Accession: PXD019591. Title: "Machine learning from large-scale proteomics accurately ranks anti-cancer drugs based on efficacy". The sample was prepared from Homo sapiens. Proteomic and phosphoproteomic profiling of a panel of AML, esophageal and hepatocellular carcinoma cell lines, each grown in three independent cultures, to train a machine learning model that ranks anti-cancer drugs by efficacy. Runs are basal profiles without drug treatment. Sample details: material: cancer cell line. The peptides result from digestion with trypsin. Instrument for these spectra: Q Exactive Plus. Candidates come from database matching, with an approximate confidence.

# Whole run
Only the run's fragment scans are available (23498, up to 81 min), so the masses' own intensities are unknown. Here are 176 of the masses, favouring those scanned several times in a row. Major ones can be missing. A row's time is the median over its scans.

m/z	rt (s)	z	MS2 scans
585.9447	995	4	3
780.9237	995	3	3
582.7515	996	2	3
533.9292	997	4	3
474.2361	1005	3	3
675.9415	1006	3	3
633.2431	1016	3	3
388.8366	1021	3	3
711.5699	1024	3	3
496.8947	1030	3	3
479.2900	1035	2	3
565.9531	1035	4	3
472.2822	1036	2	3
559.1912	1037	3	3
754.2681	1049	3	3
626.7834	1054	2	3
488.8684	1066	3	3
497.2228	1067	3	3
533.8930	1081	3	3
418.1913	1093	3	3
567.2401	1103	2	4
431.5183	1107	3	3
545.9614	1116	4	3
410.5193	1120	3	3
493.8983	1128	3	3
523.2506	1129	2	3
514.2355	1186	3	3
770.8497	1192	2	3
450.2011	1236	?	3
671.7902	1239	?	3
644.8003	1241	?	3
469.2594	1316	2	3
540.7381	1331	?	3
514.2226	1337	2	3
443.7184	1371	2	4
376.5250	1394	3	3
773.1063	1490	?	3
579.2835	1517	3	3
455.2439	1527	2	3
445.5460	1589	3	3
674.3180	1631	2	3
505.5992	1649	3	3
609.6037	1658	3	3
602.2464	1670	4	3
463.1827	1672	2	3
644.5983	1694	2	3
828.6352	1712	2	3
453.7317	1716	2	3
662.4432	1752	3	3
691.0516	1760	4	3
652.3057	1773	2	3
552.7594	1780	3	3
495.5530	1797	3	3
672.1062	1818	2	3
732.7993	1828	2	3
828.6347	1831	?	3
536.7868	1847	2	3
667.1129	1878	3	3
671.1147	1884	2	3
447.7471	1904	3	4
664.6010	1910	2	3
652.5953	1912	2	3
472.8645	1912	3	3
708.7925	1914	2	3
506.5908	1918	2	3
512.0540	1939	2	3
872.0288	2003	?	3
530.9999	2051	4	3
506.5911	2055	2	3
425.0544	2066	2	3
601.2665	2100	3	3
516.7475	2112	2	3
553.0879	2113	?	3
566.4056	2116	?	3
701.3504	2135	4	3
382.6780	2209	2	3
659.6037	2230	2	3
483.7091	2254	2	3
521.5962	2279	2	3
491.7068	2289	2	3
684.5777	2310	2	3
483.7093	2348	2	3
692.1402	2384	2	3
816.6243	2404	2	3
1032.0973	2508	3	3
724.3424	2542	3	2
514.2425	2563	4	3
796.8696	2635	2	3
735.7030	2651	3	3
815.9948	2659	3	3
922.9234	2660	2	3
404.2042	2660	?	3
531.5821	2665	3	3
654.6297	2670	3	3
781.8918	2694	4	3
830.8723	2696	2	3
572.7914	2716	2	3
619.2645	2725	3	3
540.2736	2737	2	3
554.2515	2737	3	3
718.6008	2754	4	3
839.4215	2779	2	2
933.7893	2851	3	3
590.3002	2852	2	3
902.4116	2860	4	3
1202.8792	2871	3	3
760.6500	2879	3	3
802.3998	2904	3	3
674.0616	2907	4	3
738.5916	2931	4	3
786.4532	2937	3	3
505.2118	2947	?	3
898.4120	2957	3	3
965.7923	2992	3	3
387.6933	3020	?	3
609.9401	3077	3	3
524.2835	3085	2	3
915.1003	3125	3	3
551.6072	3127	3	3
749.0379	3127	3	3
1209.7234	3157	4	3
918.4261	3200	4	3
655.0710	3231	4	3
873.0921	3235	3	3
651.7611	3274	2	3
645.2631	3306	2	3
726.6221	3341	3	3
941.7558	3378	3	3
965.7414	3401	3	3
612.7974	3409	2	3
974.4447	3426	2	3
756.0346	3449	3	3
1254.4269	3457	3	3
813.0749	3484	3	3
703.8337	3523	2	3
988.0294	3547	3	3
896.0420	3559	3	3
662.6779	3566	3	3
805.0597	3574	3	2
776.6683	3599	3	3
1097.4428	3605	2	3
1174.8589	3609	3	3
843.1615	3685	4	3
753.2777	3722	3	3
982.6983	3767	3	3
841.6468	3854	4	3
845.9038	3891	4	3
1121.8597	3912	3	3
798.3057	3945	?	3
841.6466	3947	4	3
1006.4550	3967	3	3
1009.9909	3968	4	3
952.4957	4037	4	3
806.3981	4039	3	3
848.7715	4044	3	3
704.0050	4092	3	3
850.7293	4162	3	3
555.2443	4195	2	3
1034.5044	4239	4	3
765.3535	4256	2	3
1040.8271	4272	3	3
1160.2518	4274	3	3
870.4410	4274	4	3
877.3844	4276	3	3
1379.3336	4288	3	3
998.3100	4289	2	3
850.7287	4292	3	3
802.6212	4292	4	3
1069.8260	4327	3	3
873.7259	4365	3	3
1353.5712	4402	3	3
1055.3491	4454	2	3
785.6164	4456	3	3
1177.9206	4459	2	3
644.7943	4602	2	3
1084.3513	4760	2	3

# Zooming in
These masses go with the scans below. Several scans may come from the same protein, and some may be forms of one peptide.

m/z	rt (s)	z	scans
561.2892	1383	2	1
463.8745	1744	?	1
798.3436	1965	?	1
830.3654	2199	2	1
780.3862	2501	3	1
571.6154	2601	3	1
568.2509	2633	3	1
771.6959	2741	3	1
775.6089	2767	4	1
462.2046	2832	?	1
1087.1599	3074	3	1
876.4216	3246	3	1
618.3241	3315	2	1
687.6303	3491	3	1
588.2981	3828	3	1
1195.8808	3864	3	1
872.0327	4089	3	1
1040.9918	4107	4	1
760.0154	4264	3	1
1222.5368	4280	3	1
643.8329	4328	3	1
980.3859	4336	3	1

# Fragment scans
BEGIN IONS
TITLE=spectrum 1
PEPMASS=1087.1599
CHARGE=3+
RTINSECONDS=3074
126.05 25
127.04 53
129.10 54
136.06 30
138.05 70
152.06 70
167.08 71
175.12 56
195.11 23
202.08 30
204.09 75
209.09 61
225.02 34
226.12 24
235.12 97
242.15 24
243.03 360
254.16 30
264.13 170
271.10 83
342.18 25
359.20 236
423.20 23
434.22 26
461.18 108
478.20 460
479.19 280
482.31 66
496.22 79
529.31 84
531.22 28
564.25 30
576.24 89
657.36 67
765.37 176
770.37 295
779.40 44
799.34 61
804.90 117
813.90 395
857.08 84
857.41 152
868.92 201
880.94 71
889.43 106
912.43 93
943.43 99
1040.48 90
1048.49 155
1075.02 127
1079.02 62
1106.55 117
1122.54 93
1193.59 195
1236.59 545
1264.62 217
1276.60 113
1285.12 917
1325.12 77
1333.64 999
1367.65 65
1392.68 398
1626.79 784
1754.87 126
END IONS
Proposed peptides:
  QPSNS(+79.97)PPPMSSAMIQPHGAASSSQFQGLPSR - 55%
  QPS(+79.97)NSPPPMSSAMIQPHGAASSSQFQGLPSR - 40%
Localization is not certain.
Source protein: Serine/threonine-protein kinase SIK3 (SIK3, Q9Y2K2)
Ion assignments, assuming the first: 175.12 y(1); 195.11 internal PP; 202.08 internal SN; 209.09 b(2)-NH3; 226.12 b(2); 235.12 internal PH; 242.15 internal IQ; 342.18 y(3)-NH3; 359.20 y(3); 423.20 internal PPPM; 496.22 b(5)-H3PO4; 529.31 y(5); 657.36 y(6); 765.37 y(15) 2+; 813.90 y(16) 2+; 868.92 y(17)-H2O 2+; 1079.02 y(21) 2+; 1106.55 y(10); 1122.54 y(22) 2+; 1193.59 y(11); 1236.59 y(24) 2+; 1264.62 y(12); 1276.60 y(25)-NH3 2+; 1285.12 y(25) 2+; 1325.12 y(26)-NH3 2+; 1333.64 y(26) 2+; 1392.68 y(14); 1626.79 y(16)

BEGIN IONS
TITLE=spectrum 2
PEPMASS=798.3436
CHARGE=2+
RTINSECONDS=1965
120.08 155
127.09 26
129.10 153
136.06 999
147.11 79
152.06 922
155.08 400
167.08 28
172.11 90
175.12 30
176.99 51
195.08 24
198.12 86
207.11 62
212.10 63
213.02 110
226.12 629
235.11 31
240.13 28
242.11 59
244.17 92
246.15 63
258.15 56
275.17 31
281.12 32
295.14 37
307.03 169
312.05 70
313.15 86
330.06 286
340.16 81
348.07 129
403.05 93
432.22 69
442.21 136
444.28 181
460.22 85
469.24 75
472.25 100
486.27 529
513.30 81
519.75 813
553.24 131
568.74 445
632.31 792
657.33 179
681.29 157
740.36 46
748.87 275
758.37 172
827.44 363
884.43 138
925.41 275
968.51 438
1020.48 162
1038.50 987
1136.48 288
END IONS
Proposed peptides:
  FSPGAPGGS(+79.97)GSQPNQK - 80%
  FSPGAPGGSGS(+79.97)QPNQK - 10%
Localization is not certain.
Source protein: Zyxin (ZYX, Q15942)
Ion assignments, assuming the first: 120.08 immonium F; 127.09 internal PG-CO; 129.10 y(1)-H2O; 147.11 y(1); 155.08 internal PG; 198.12 internal QP-CO; 207.11 a(2); 212.10 internal PN; 226.12 internal QP; 235.11 b(2); 242.11 internal SPG; 258.15 y(2)-NH3; 275.17 y(2); 295.14 internal SQP-H2O; 313.15 internal SQP; 340.16 internal QPN; 432.22 a(5); 442.21 b(5)-H2O; 460.22 b(5); 469.24 y(4)-NH3; 486.27 y(4); 519.75 y(11)-H3PO4 2+; 568.74 y(11) 2+; 632.31 y(14)-H3PO4 2+; 681.29 y(14) 2+; 758.37 y(7); 884.43 y(9)-H3PO4; 1038.50 y(11)-H3PO4; 1136.48 y(11)

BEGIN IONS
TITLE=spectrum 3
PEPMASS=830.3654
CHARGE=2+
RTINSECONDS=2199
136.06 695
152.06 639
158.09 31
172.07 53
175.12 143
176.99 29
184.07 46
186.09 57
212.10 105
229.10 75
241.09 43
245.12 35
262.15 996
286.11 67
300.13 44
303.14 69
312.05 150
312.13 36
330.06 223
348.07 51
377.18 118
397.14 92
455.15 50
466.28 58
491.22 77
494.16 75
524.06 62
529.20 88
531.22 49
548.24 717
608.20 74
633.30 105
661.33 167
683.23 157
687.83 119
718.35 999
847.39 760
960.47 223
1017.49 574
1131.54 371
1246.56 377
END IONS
Proposed peptides:
  GGGGGQDNGLEGLGNDSR - 99%
Source protein: U1 small nuclear ribonucleoprotein 70 kDa (SNRNP70, P08621)
Ion assignments: 158.09 y(1)-NH3; 172.07 b(3); 175.12 y(1); 186.09 internal GQ; 229.10 b(4); 245.12 y(2)-NH3; 262.15 y(2); 286.11 b(5); 300.13 internal GGGQ; 377.18 y(3); 397.14 b(6)-NH3; 491.22 y(4); 529.20 b(7); 531.22 y(5)-NH3; 548.24 y(5); 661.33 y(6); 683.23 b(9)-NH3; 718.35 y(7); 847.39 y(8); 960.47 y(9); 1017.49 y(10); 1131.54 y(11); 1246.56 y(12)

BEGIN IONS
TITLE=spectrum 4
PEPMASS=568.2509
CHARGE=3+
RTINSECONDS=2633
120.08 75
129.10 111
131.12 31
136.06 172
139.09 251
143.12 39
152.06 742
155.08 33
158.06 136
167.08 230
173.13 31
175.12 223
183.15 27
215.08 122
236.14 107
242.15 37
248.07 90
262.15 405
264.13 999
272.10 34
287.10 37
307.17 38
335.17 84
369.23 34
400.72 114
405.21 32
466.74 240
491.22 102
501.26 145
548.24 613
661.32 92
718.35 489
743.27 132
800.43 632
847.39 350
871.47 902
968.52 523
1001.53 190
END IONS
Compared with scan 3, this peptide measures about 43.01 Da heavier. The peaks in common include that scan's y(1), y(2), y(4), y(5), y(6), y(7) and y(8).
Proposed peptides:
  (+43.01)-GGGGGQDNGLEGLGNDSR - 85%
  something unlisted - 15%
Source protein: U1 small nuclear ribonucleoprotein 70 kDa (SNRNP70, P08621)
Ion assignments: 158.06 b(2); 175.12 y(1); 215.08 b(3); 262.15 y(2); 272.10 b(4); 287.10 internal DNG; 491.22 y(4); 548.24 y(5); 661.32 y(6); 718.35 y(7); 743.27 b(9); 847.39 y(8)

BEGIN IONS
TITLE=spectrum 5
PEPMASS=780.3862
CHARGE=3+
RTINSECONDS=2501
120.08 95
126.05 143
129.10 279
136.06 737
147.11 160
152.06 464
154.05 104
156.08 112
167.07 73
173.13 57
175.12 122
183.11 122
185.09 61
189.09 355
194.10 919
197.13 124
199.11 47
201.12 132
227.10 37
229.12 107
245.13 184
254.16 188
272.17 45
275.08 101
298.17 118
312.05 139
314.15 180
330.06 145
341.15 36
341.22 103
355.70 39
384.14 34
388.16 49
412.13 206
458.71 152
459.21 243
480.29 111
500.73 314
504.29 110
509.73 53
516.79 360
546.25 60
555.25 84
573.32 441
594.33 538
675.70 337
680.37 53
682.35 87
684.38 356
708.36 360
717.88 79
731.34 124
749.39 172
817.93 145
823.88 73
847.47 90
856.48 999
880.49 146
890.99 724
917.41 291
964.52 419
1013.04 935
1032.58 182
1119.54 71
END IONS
Proposed peptides:
  SEPFS(+79.97)PSLRPEPPKHPESIK - 85%
  something unlisted - 15%
Source protein: Bromodomain-containing protein 4 (BRD4, O60885)
Ion assignments: 120.08 immonium F; 129.10 y(1)-H2O; 147.11 y(1); 189.09 a(2); 298.17 internal PSL; 355.70 y(6) 2+; 412.13 internal PFS(+79.97); 516.79 y(9) 2+; 573.32 y(5); 680.37 internal PSLRPE; 708.36 y(18) 3+; 847.47 y(15)-H2O 2+; 856.48 y(15) 2+; 890.99 y(16)-H3PO4 2+; 964.52 y(17)-H3PO4 2+; 1013.04 y(18)-H3PO4 2+; 1032.58 y(9)

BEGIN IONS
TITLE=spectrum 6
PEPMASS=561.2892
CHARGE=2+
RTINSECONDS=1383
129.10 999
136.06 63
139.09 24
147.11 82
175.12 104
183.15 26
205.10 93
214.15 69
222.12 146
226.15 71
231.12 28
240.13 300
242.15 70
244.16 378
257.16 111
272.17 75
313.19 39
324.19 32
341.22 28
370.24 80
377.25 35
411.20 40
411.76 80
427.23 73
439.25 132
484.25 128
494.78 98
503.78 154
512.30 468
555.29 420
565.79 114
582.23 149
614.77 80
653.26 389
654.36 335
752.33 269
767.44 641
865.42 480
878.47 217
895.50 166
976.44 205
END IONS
Proposed peptides:
  KQLVAGNS(+79.97)PK - 99%
Source protein: Ribosomal RNA processing protein 36 homolog (RRP36, Q96EU6)
Ion assignments: 129.10 y(1)-H2O; 147.11 y(1); 214.15 internal QL-CO; 226.15 y(2)-H2O; 240.13 b(2)-NH3; 242.15 internal QL; 244.16 y(2); 257.16 b(2); 313.19 y(3)-H3PO4; 341.22 internal QLV; 370.24 b(3); 427.23 y(4)-H3PO4; 439.25 b(9)-H3PO4 2+; 484.25 y(5)-H3PO4; 512.30 p-H3PO4 2+; 555.29 y(6)-H3PO4; 582.23 y(5); 653.26 y(6); 654.36 y(7)-H3PO4; 752.33 y(7); 767.44 y(8)-H3PO4; 865.42 y(8); 895.50 y(9)-H3PO4; 976.44 y(9)-NH3

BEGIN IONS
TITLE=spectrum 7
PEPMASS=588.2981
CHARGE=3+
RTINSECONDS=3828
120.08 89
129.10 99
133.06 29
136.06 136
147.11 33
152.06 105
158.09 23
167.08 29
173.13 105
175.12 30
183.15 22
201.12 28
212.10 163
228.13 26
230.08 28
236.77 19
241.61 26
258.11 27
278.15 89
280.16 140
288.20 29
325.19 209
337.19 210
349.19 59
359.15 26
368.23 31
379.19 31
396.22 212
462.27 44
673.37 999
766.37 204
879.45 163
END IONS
Proposed peptides:
  S(+79.97)PLTQEQLIPNLAMK - 98%
Source protein: E3 ubiquitin-protein ligase CHIP (STUB1, Q9UNE7)
Ion assignments: 129.10 y(1)-H2O; 147.11 y(1); 167.08 b(2)-H3PO4; 212.10 internal PN; 228.13 internal NL; 258.11 internal QE; 278.15 y(2); 280.16 b(3)-H3PO4; 325.19 internal IPN; 337.19 y(6) 2+; 349.19 y(3); 359.15 internal TQE; 396.22 internal PNLA; 462.27 y(4); 673.37 y(6); 766.37 b(7)-H3PO4; 879.45 b(8)-H3PO4

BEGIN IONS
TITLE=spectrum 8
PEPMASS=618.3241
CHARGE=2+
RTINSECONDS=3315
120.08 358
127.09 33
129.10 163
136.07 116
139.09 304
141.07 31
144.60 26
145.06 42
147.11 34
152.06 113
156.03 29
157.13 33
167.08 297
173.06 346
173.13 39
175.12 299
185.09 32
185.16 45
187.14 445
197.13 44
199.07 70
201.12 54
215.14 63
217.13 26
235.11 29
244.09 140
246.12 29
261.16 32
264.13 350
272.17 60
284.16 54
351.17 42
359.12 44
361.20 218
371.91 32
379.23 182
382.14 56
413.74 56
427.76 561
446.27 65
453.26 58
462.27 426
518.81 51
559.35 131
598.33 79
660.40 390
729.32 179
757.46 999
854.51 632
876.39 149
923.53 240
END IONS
Proposed peptides:
  TIS(+79.97)PPTLGTLR - 99%
Source protein: Exonuclease 1 (EXO1, Q9UQ84)
Ion assignments: 175.12 y(1); 187.14 a(2); 197.13 b(2)-H2O; 215.14 b(2); 284.16 b(3)-H3PO4; 379.23 y(7) 2+; 382.14 b(3); 427.76 y(8) 2+; 446.27 y(4); 462.27 y(9)-H3PO4 2+; 518.81 y(10)-H3PO4 2+; 559.35 y(5); 660.40 y(6); 757.46 y(7); 854.51 y(8); 923.53 y(9)-H3PO4

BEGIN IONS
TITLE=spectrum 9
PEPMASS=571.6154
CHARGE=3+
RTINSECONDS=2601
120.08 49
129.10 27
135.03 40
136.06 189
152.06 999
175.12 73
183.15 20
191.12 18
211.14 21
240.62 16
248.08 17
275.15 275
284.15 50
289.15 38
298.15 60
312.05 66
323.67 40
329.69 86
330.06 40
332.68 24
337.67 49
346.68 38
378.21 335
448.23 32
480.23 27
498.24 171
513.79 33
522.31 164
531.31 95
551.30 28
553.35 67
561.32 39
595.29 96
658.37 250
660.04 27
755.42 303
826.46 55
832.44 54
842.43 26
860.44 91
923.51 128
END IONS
Proposed peptides:
  RGQSS(+79.97)PPPAPPIC(+57.02)LR - 80%
  RGQS(+79.97)SPPPAPPIC(+57.02)LR - 15%
Localization is not certain.
Source protein: WD repeat-containing protein 62 (WDR62, O43379)
Ion assignments, assuming the first: 175.12 y(1); 183.15 internal PI-CO; 211.14 internal PI; 298.15 b(6)-H3PO4 2+; 329.69 y(5) 2+; 346.68 b(7)-H3PO4 2+; 378.21 y(6) 2+; 448.23 y(3); 498.24 b(5)-H3PO4; 561.32 y(4); 595.29 b(6)-H3PO4; 658.37 y(5); 755.42 y(6); 826.46 y(7); 860.44 b(9)-H3PO4; 923.51 y(8)

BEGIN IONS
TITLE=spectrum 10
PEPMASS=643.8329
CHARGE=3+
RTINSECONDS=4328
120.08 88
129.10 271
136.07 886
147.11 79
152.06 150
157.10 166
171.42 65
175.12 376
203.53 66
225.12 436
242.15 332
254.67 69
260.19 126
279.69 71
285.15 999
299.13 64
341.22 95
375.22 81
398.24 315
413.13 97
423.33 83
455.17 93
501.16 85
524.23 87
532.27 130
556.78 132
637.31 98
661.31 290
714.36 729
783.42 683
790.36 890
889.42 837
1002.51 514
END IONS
Proposed peptides: unassigned

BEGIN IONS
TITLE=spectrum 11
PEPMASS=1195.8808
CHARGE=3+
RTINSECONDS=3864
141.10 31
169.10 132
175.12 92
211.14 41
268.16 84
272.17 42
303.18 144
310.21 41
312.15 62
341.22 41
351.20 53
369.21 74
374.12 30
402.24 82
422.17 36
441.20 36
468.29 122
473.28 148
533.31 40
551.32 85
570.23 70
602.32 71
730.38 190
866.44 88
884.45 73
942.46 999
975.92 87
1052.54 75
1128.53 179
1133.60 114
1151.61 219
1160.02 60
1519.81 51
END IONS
Proposed peptides:
  GPSPLVTMTPAVPAVTPVDEES(+79.97)SDGEPDQEAVQR - 40%
  GPSPLVTMTPAVPAVTPVDEESS(+79.97)DGEPDQEAVQR - 40%
  GPSPLVTMTPAVPAVT(+79.97)PVDEESSDGEPDQEAVQR - 10%
Localization is not certain.
Source protein: a variant or close relative of Serine/threonine-protein kinase SIK3 (SIK3, Q9Y2K2)
Ion assignments, assuming the first: 141.10 internal PA-CO; 169.10 internal PA; 175.12 y(1); 211.14 internal PL; 268.16 internal PAV; 303.18 y(2); 310.21 internal PLV; 312.15 internal PVD; 369.21 internal TPAV; 374.12 internal DEE; 402.24 y(3); 441.20 internal PVDE; 473.28 y(4); 533.31 b(6)-H2O; 551.32 b(6); 602.32 y(5); 730.38 y(6); 866.44 b(9)-H2O; 884.45 b(9); 942.46 y(8); 1052.54 b(11); 1128.53 y(10); 1133.60 b(12)-H2O; 1151.61 b(12); 1519.81 b(16)

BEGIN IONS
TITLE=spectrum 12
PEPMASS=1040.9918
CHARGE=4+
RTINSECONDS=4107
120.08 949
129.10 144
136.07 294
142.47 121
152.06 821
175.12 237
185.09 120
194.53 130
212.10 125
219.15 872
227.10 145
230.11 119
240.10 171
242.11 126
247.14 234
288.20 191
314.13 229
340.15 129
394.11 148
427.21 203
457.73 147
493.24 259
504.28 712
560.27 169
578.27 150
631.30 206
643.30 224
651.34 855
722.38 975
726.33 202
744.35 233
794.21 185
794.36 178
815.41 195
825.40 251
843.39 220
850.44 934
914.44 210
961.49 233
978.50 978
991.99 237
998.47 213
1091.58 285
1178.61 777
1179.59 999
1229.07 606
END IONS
Proposed peptides:
  VFPSEITDTVAASTAQSPGM(+15.99)NLSHSAS(+79.97)SLSLQQAFSELR - 20%
  VFPSEITDTVAASTAQSPGM(+15.99)NLSHS(+79.97)ASSLSLQQAFSELR - 20%
  VFPSEITDTVAASTAQSPGM(+15.99)NLS(+79.97)HSASSLSLQQAFSELR - 15%
  VFPSEITDTVAASTAQSPGM(+15.99)NLSHSASS(+79.97)LSLQQAFSELR - 10%
  something unlisted - 35%
Localization is not certain.
Source protein: Serine/threonine-protein kinase WNK1 (WNK1, Q9H4A3), if the peptide is right
Ion assignments, assuming the first: 120.08 immonium F; 175.12 y(1); 185.09 internal PS; 212.10 internal AAS-H2O; 219.15 a(2); 230.11 internal AAS; 242.11 internal SPG; 247.14 b(2); 288.20 y(2); 314.13 internal PSE; 504.28 y(4); 560.27 b(5); 643.30 y(17) 3+; 651.34 y(5); 722.38 y(6); 843.39 y(15)-H2O 2+; 850.44 y(7); 978.50 y(8); 1091.58 y(9); 1178.61 y(10); 1179.59 y(22)-H3PO4 2+

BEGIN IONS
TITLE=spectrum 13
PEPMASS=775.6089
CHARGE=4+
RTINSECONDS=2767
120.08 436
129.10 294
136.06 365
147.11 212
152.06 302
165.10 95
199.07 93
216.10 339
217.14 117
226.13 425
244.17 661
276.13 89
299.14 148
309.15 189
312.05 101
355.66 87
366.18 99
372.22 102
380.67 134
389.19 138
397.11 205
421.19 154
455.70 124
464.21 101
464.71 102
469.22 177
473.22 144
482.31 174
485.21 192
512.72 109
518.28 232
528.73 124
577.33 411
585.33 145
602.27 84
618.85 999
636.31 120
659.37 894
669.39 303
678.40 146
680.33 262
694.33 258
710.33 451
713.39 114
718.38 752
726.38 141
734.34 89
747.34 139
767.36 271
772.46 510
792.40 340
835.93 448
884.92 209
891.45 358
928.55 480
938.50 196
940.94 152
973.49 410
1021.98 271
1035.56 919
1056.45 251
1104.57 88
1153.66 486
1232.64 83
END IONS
Proposed peptides:
  MIHSPQM(+15.99)SQFQSLTHQS(+79.97)PPQQNVQPK - 75%
  M(+15.99)IHSPQMSQFQSLTHQS(+79.97)PPQQNVQPK - 20%
Localization is not certain.
Source protein: Bromodomain-containing protein 4 (BRD4, O60885)
Ion assignments, assuming the first: 120.08 immonium F; 129.10 y(1)-H2O; 147.11 y(1); 217.14 a(2); 244.17 y(2); 372.22 y(3); 421.19 b(7) 2+; 455.70 b(8)-H2O 2+; 464.71 b(8) 2+; 469.22 b(4); 518.28 y(9) 2+; 528.73 b(9) 2+; 585.33 y(5); 602.27 b(10) 2+; 694.33 b(6); 713.39 y(6); 734.34 y(12) 2+; 835.93 y(15)-H3PO4 2+; 884.92 y(15) 2+; 938.50 y(8); 973.49 y(17)-H3PO4 2+; 1035.56 y(9); 1056.45 b(9); 1104.57 y(10)-H3PO4; 1232.64 y(11)-H3PO4

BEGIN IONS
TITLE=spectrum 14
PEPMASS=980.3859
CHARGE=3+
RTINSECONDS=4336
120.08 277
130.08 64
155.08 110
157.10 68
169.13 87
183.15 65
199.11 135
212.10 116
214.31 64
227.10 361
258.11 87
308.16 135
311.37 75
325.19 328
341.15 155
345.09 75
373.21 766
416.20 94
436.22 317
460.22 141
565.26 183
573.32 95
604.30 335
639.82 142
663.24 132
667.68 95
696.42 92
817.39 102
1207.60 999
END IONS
Proposed peptides:
  (-17.03)-QIT(+79.97)QEEDDS(+79.97)DEEVAPENFFSLPEK - 90%
Source protein: Proline-rich protein PRCC (PRCC, Q92733)
Ion assignments: 120.08 immonium F; 130.08 y(1)-NH3; 199.11 internal PE-CO; 227.10 internal PE; 258.11 internal QE; 308.16 b(3)-H3PO4; 341.15 internal PEN; 373.21 y(3); 436.22 b(4)-H3PO4; 565.26 b(5)-H3PO4; 604.30 y(10) 2+; 639.82 y(11) 2+; 663.24 b(5); 1207.60 y(10)

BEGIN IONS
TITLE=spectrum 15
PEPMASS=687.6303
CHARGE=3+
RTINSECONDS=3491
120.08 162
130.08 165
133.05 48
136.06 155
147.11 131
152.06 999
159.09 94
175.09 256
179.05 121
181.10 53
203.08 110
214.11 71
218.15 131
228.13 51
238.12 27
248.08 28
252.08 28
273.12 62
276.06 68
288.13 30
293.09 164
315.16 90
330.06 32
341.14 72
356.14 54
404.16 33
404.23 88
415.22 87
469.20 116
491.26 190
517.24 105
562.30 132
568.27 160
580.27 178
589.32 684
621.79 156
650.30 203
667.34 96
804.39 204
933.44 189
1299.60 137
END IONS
Proposed peptides:
  MASNIFGT(+79.97)PEENQASWAK - 99%
Source protein: Isoform 2 of Jupiter microtubule associated homolog 1 (JPT1, Q9UK76-2) (or a close relative)
Ion assignments: 120.08 immonium F; 147.11 y(1); 159.09 immonium W; 175.09 a(2); 203.08 b(2); 218.15 y(2); 228.13 internal NI; 273.12 internal ASN; 315.16 internal SNI; 356.14 internal PEE; 404.16 b(4); 404.23 y(3); 491.26 y(4); 517.24 b(5); 562.30 y(5); 580.27 y(10) 2+; 621.79 y(11)-H3PO4 2+; 650.30 y(12)-H3PO4 2+; 804.39 y(7); 933.44 y(8); 1299.60 y(12)-H3PO4

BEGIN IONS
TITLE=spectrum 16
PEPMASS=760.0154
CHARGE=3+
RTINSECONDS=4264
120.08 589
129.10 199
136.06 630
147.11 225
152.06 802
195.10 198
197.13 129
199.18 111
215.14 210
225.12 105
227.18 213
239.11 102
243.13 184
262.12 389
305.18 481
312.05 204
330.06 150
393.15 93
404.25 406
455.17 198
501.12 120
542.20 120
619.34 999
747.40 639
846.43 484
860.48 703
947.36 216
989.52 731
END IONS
Proposed peptides:
  GTSNMS(+79.97)FEELLELQSQVGTK - 45%
  GTS(+79.97)NMSFEELLELQSQVGTK - 30%
  GT(+79.97)SNMSFEELLELQSQVGTK - 15%
Localization is not certain.
Source protein: Ribosomal RNA processing protein 36 homolog (RRP36, Q96EU6)
Ion assignments, assuming the first: 120.08 immonium F; 129.10 y(1)-H2O; 147.11 y(1); 199.18 internal LL-CO; 215.14 internal EL-CO; 225.12 internal EL-H2O; 227.18 internal LL; 243.13 internal EL; 305.18 y(3); 404.25 y(4); 619.34 y(6); 747.40 y(7); 860.48 y(8); 989.52 y(9)

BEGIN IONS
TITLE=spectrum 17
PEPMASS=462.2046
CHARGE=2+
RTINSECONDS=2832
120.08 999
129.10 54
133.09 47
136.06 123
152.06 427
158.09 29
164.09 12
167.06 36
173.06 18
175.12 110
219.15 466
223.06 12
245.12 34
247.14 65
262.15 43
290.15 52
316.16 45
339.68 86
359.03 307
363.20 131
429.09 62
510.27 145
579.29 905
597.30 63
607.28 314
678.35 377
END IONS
Proposed peptides:
  FVS(+79.97)FTSR - 99%
Source protein: Ephexin-1 (NGEF, Q8N5V2)
Ion assignments: 120.08 immonium F; 158.09 y(1)-NH3; 175.12 y(1); 219.15 a(2); 245.12 y(2)-NH3; 247.14 b(2); 262.15 y(2); 290.15 y(5)-H3PO4 2+; 316.16 b(3)-H3PO4; 339.68 y(6)-H3PO4 2+; 363.20 y(3); 510.27 y(4); 579.29 y(5)-H3PO4; 678.35 y(6)-H3PO4

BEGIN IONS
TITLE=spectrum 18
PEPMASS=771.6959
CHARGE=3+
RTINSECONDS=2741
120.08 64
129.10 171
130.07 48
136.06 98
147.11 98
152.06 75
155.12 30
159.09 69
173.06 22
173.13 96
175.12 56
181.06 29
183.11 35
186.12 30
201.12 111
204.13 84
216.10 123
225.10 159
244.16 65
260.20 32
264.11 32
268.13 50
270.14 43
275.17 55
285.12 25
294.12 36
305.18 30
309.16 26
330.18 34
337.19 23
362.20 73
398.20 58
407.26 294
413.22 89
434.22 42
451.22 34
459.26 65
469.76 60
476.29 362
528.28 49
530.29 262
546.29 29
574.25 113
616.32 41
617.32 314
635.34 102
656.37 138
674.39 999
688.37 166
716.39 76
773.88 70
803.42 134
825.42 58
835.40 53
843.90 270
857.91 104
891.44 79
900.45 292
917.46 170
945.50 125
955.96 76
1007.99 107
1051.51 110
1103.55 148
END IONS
Proposed peptides:
  LSSQIS(+79.97)AGEEKWNSVSPASAGK - 98%
Source protein: Protein LYRIC (MTDH, Q86UE4)
Ion assignments: 129.10 y(1)-H2O; 147.11 y(1); 159.09 immonium W; 173.13 a(2); 183.11 b(2)-H2O; 186.12 y(2)-H2O; 201.12 b(2); 204.13 y(2); 216.10 internal SAG; 270.14 b(3)-H2O; 275.17 y(3); 362.20 y(4); 398.20 b(4)-H2O; 530.29 y(6); 616.32 y(12) 2+; 617.32 y(7); 716.39 y(8); 773.88 y(15) 2+; 803.42 y(9); 843.90 y(17)-H3PO4 2+; 900.45 y(10)-NH3; 917.46 y(10); 1007.99 y(20)-H3PO4 2+; 1051.51 y(21)-H3PO4 2+; 1103.55 y(11)

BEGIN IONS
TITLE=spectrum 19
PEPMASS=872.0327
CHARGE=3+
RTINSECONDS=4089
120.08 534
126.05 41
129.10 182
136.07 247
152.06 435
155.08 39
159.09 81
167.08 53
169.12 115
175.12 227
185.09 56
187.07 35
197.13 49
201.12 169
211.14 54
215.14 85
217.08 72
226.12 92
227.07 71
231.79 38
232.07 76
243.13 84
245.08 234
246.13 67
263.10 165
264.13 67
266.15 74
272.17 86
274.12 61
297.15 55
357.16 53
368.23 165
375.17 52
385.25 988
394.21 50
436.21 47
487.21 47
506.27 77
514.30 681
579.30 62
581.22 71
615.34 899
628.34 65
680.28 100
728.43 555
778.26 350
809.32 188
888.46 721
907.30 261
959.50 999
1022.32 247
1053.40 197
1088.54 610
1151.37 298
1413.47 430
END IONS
Proposed peptides:
  HMDS(+79.97)QVEDEFDLEAC(+57.02)LTEPLR - 99%
Source protein: Histone RNA hairpin-binding protein (SLBP, Q14493)
Ion assignments: 120.08 immonium F; 175.12 y(1); 197.13 internal LT-H2O; 211.14 internal PL; 215.14 internal LT; 217.08 internal ED-CO; 227.07 internal ED-H2O; 232.07 internal AC(+57.02); 243.13 internal LE; 245.08 internal ED; 246.13 internal C(+57.02)L-CO; 263.10 internal FD; 274.12 internal C(+57.02)L; 357.16 internal C(+57.02)LT-H2O; 368.23 y(3)-NH3; 375.17 internal C(+57.02)LT; 385.25 y(3); 514.30 y(4); 581.22 b(5)-H3PO4; 615.34 y(5); 680.28 b(6)-H3PO4; 728.43 y(6); 778.26 b(6); 809.32 b(7)-H3PO4; 888.46 y(7); 907.30 b(7); 959.50 y(8); 1022.32 b(8); 1053.40 b(9)-H3PO4; 1088.54 y(9); 1151.37 b(9); 1413.47 b(11)

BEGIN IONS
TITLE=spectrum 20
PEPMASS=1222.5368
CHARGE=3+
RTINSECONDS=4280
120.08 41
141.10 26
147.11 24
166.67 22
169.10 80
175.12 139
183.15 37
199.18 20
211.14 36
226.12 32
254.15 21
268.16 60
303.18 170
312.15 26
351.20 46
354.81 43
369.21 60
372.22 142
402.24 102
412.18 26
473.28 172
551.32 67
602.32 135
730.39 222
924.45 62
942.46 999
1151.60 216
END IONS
Proposed peptides:
  GPSPLVTMTPAVPAVT(+79.97)PVDEESS(+79.97)DGEPDQEAVQR - 40%
  GPSPLVTMTPAVPAVT(+79.97)PVDEES(+79.97)SDGEPDQEAVQR - 25%
  GPSPLVTMTPAVPAVTPVDEES(+79.97)S(+79.97)DGEPDQEAVQR - 15%
  something unlisted - 20%
Localization is not certain.
Source protein: a variant or close relative of Serine/threonine-protein kinase SIK3 (SIK3, Q9Y2K2), if the peptide is right
Ion assignments, assuming the first: 141.10 internal PA-CO; 169.10 internal PA; 175.12 y(1); 183.15 internal PL-CO; 211.14 internal PL; 268.16 internal PAV; 303.18 y(2); 312.15 internal PVD; 369.21 internal TPAV; 402.24 y(3); 473.28 y(4); 551.32 b(6); 602.32 y(5); 730.39 y(6); 924.45 y(8)-H2O; 942.46 y(8); 1151.60 b(12)

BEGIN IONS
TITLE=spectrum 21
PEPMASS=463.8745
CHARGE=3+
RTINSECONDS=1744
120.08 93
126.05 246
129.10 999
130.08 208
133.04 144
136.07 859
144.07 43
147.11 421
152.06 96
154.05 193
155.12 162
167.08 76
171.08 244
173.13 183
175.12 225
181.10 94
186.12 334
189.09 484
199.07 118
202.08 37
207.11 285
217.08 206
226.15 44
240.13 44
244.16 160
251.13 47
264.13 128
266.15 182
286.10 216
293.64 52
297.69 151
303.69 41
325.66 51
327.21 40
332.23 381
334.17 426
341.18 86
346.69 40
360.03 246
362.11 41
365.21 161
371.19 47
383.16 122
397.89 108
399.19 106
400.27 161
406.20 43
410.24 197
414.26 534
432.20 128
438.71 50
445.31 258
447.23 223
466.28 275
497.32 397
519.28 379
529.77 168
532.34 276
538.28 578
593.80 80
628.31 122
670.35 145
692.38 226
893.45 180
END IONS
Proposed peptides:
  SES(+79.97)LSNC(+57.02)SIGKK - 98%
Source protein: Ankyrin repeat and SAM domain-containing protein 1A (ANKS1A, Q92625)
Ion assignments: 129.10 y(1)-H2O; 130.08 y(1)-NH3; 133.04 immonium C(cam); 147.11 y(1); 189.09 a(2); 199.07 b(2)-H2O; 217.08 b(2); 286.10 b(3)-H3PO4; 332.23 y(3); 346.69 y(6) 2+; 399.19 b(4)-H3PO4; 438.71 y(8)-NH3 2+; 445.31 y(4); 447.23 y(8) 2+; 532.34 y(5); 538.28 y(10)-H3PO4 2+; 692.38 y(6); 893.45 y(8)

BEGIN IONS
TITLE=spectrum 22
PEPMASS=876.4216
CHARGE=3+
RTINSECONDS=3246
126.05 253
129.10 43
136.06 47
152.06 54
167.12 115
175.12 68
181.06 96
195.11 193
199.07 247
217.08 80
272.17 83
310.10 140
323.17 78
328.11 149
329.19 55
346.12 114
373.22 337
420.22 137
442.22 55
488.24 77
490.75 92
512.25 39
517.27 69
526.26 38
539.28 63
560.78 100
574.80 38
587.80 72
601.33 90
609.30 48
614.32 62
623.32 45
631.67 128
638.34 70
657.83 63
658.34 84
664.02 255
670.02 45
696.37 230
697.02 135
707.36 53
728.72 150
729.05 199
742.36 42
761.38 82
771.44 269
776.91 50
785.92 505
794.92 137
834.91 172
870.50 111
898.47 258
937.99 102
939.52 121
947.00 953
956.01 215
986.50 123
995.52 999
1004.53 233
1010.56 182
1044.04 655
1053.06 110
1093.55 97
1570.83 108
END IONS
Proposed peptides:
  (+42.01)-SSEPPPPPQPPTHQAS(+79.97)VGLLDTPR - 99%
Source protein: Calcium-regulated heat-stable protein 1 (CARHSP1, Q9Y2V2)
Ion assignments: 167.12 internal PP-CO; 175.12 y(1); 195.11 internal PP; 199.07 b(2)-H2O; 217.08 b(2); 272.17 y(2); 323.17 internal PPQ; 328.11 b(3)-H2O; 346.12 b(3); 373.22 y(3); 420.22 internal PPPQ; 488.24 y(4); 517.27 internal PPPPQ; 614.32 internal PPPPPQ; 638.34 y(12)-H3PO4 2+; 761.38 y(21) 3+; 771.44 y(7); 785.92 y(15)-H3PO4 2+; 834.91 y(15) 2+; 870.50 y(8); 898.47 y(17)-H3PO4 2+; 939.52 y(9)-H3PO4; 947.00 y(18)-H3PO4 2+; 995.52 y(19)-H3PO4 2+; 1010.56 y(10)-H3PO4; 1570.83 y(15)-H3PO4

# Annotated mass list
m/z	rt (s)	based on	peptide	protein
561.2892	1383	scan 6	KQLVAGNS(+79.97)PK	RRP36
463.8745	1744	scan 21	SES(+79.97)LSNC(+57.02)SIGKK	ANKS1A
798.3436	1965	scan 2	FSPGAPGGS(+79.97)GSQPNQK (site uncertain)	ZYX
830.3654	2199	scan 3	GGGGGQDNGLEGLGNDSR	SNRNP70
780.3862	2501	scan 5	SEPFS(+79.97)PSLRPEPPKHPESIK	BRD4
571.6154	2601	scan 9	RGQSS(+79.97)PPPAPPIC(+57.02)LR (site uncertain)	WDR62
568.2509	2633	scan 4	(+43.01)-GGGGGQDNGLEGLGNDSR	SNRNP70
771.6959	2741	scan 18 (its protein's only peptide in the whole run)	LSSQIS(+79.97)AGEEKWNSVSPASAGK	MTDH (rests on one peptide)
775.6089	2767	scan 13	MIHSPQM(+15.99)SQFQSLTHQS(+79.97)PPQQNVQPK (site uncertain)	BRD4
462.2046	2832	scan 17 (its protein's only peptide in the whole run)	FVS(+79.97)FTSR	NGEF (rests on one peptide)
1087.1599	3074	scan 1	QPSNS(+79.97)PPPMSSAMIQPHGAASSSQFQGLPSR (site uncertain)	SIK3
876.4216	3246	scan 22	(+42.01)-SSEPPPPPQPPTHQAS(+79.97)VGLLDTPR	CARHSP1
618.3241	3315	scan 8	TIS(+79.97)PPTLGTLR	EXO1
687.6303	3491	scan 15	MASNIFGT(+79.97)PEENQASWAK	JPT1 (or a close relative)
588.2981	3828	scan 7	S(+79.97)PLTQEQLIPNLAMK	STUB1
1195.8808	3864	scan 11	GPSPLVTMTPAVPAVTPVDEES(+79.97)SDGEPDQEAVQR (site uncertain)	a variant or close relative of SIK3
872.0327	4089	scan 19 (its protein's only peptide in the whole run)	HMDS(+79.97)QVEDEFDLEAC(+57.02)LTEPLR	SLBP (rests on one peptide)
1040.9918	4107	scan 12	VFPSEITDTVAASTAQSPGM(+15.99)NLSHSAS(+79.97)SLSLQQAFSELR (only a guess)	WNK1, if the peptide is right
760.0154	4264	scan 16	GTSNMS(+79.97)FEELLELQSQVGTK (site uncertain)	RRP36
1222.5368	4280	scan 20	GPSPLVTMTPAVPAVT(+79.97)PVDEESS(+79.97)DGEPDQEAVQR (only a guess)	a variant or close relative of SIK3, if the peptide is right
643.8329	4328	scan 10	unknown	-
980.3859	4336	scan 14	(-17.03)-QIT(+79.97)QEEDDS(+79.97)DEEVAPENFFSLPEK	PRCC

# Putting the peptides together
- Scans 1 and 11: 2 peptides of Serine/threonine-protein kinase SIK3 (SIK3, Q9Y2K2) or of its close relatives. Scan 20 may belong here too.
- Scans 5 and 13: 2 peptides of Bromodomain-containing protein 4 (BRD4, O60885). These scans cover residues 1067-1092 and 1122-1141 of its 1362 residues.
- Scans 6 and 16: 2 peptides of Ribosomal RNA processing protein 36 homolog (RRP36, Q96EU6). These scans cover residues 44-63 and 66-75 of its 259 residues.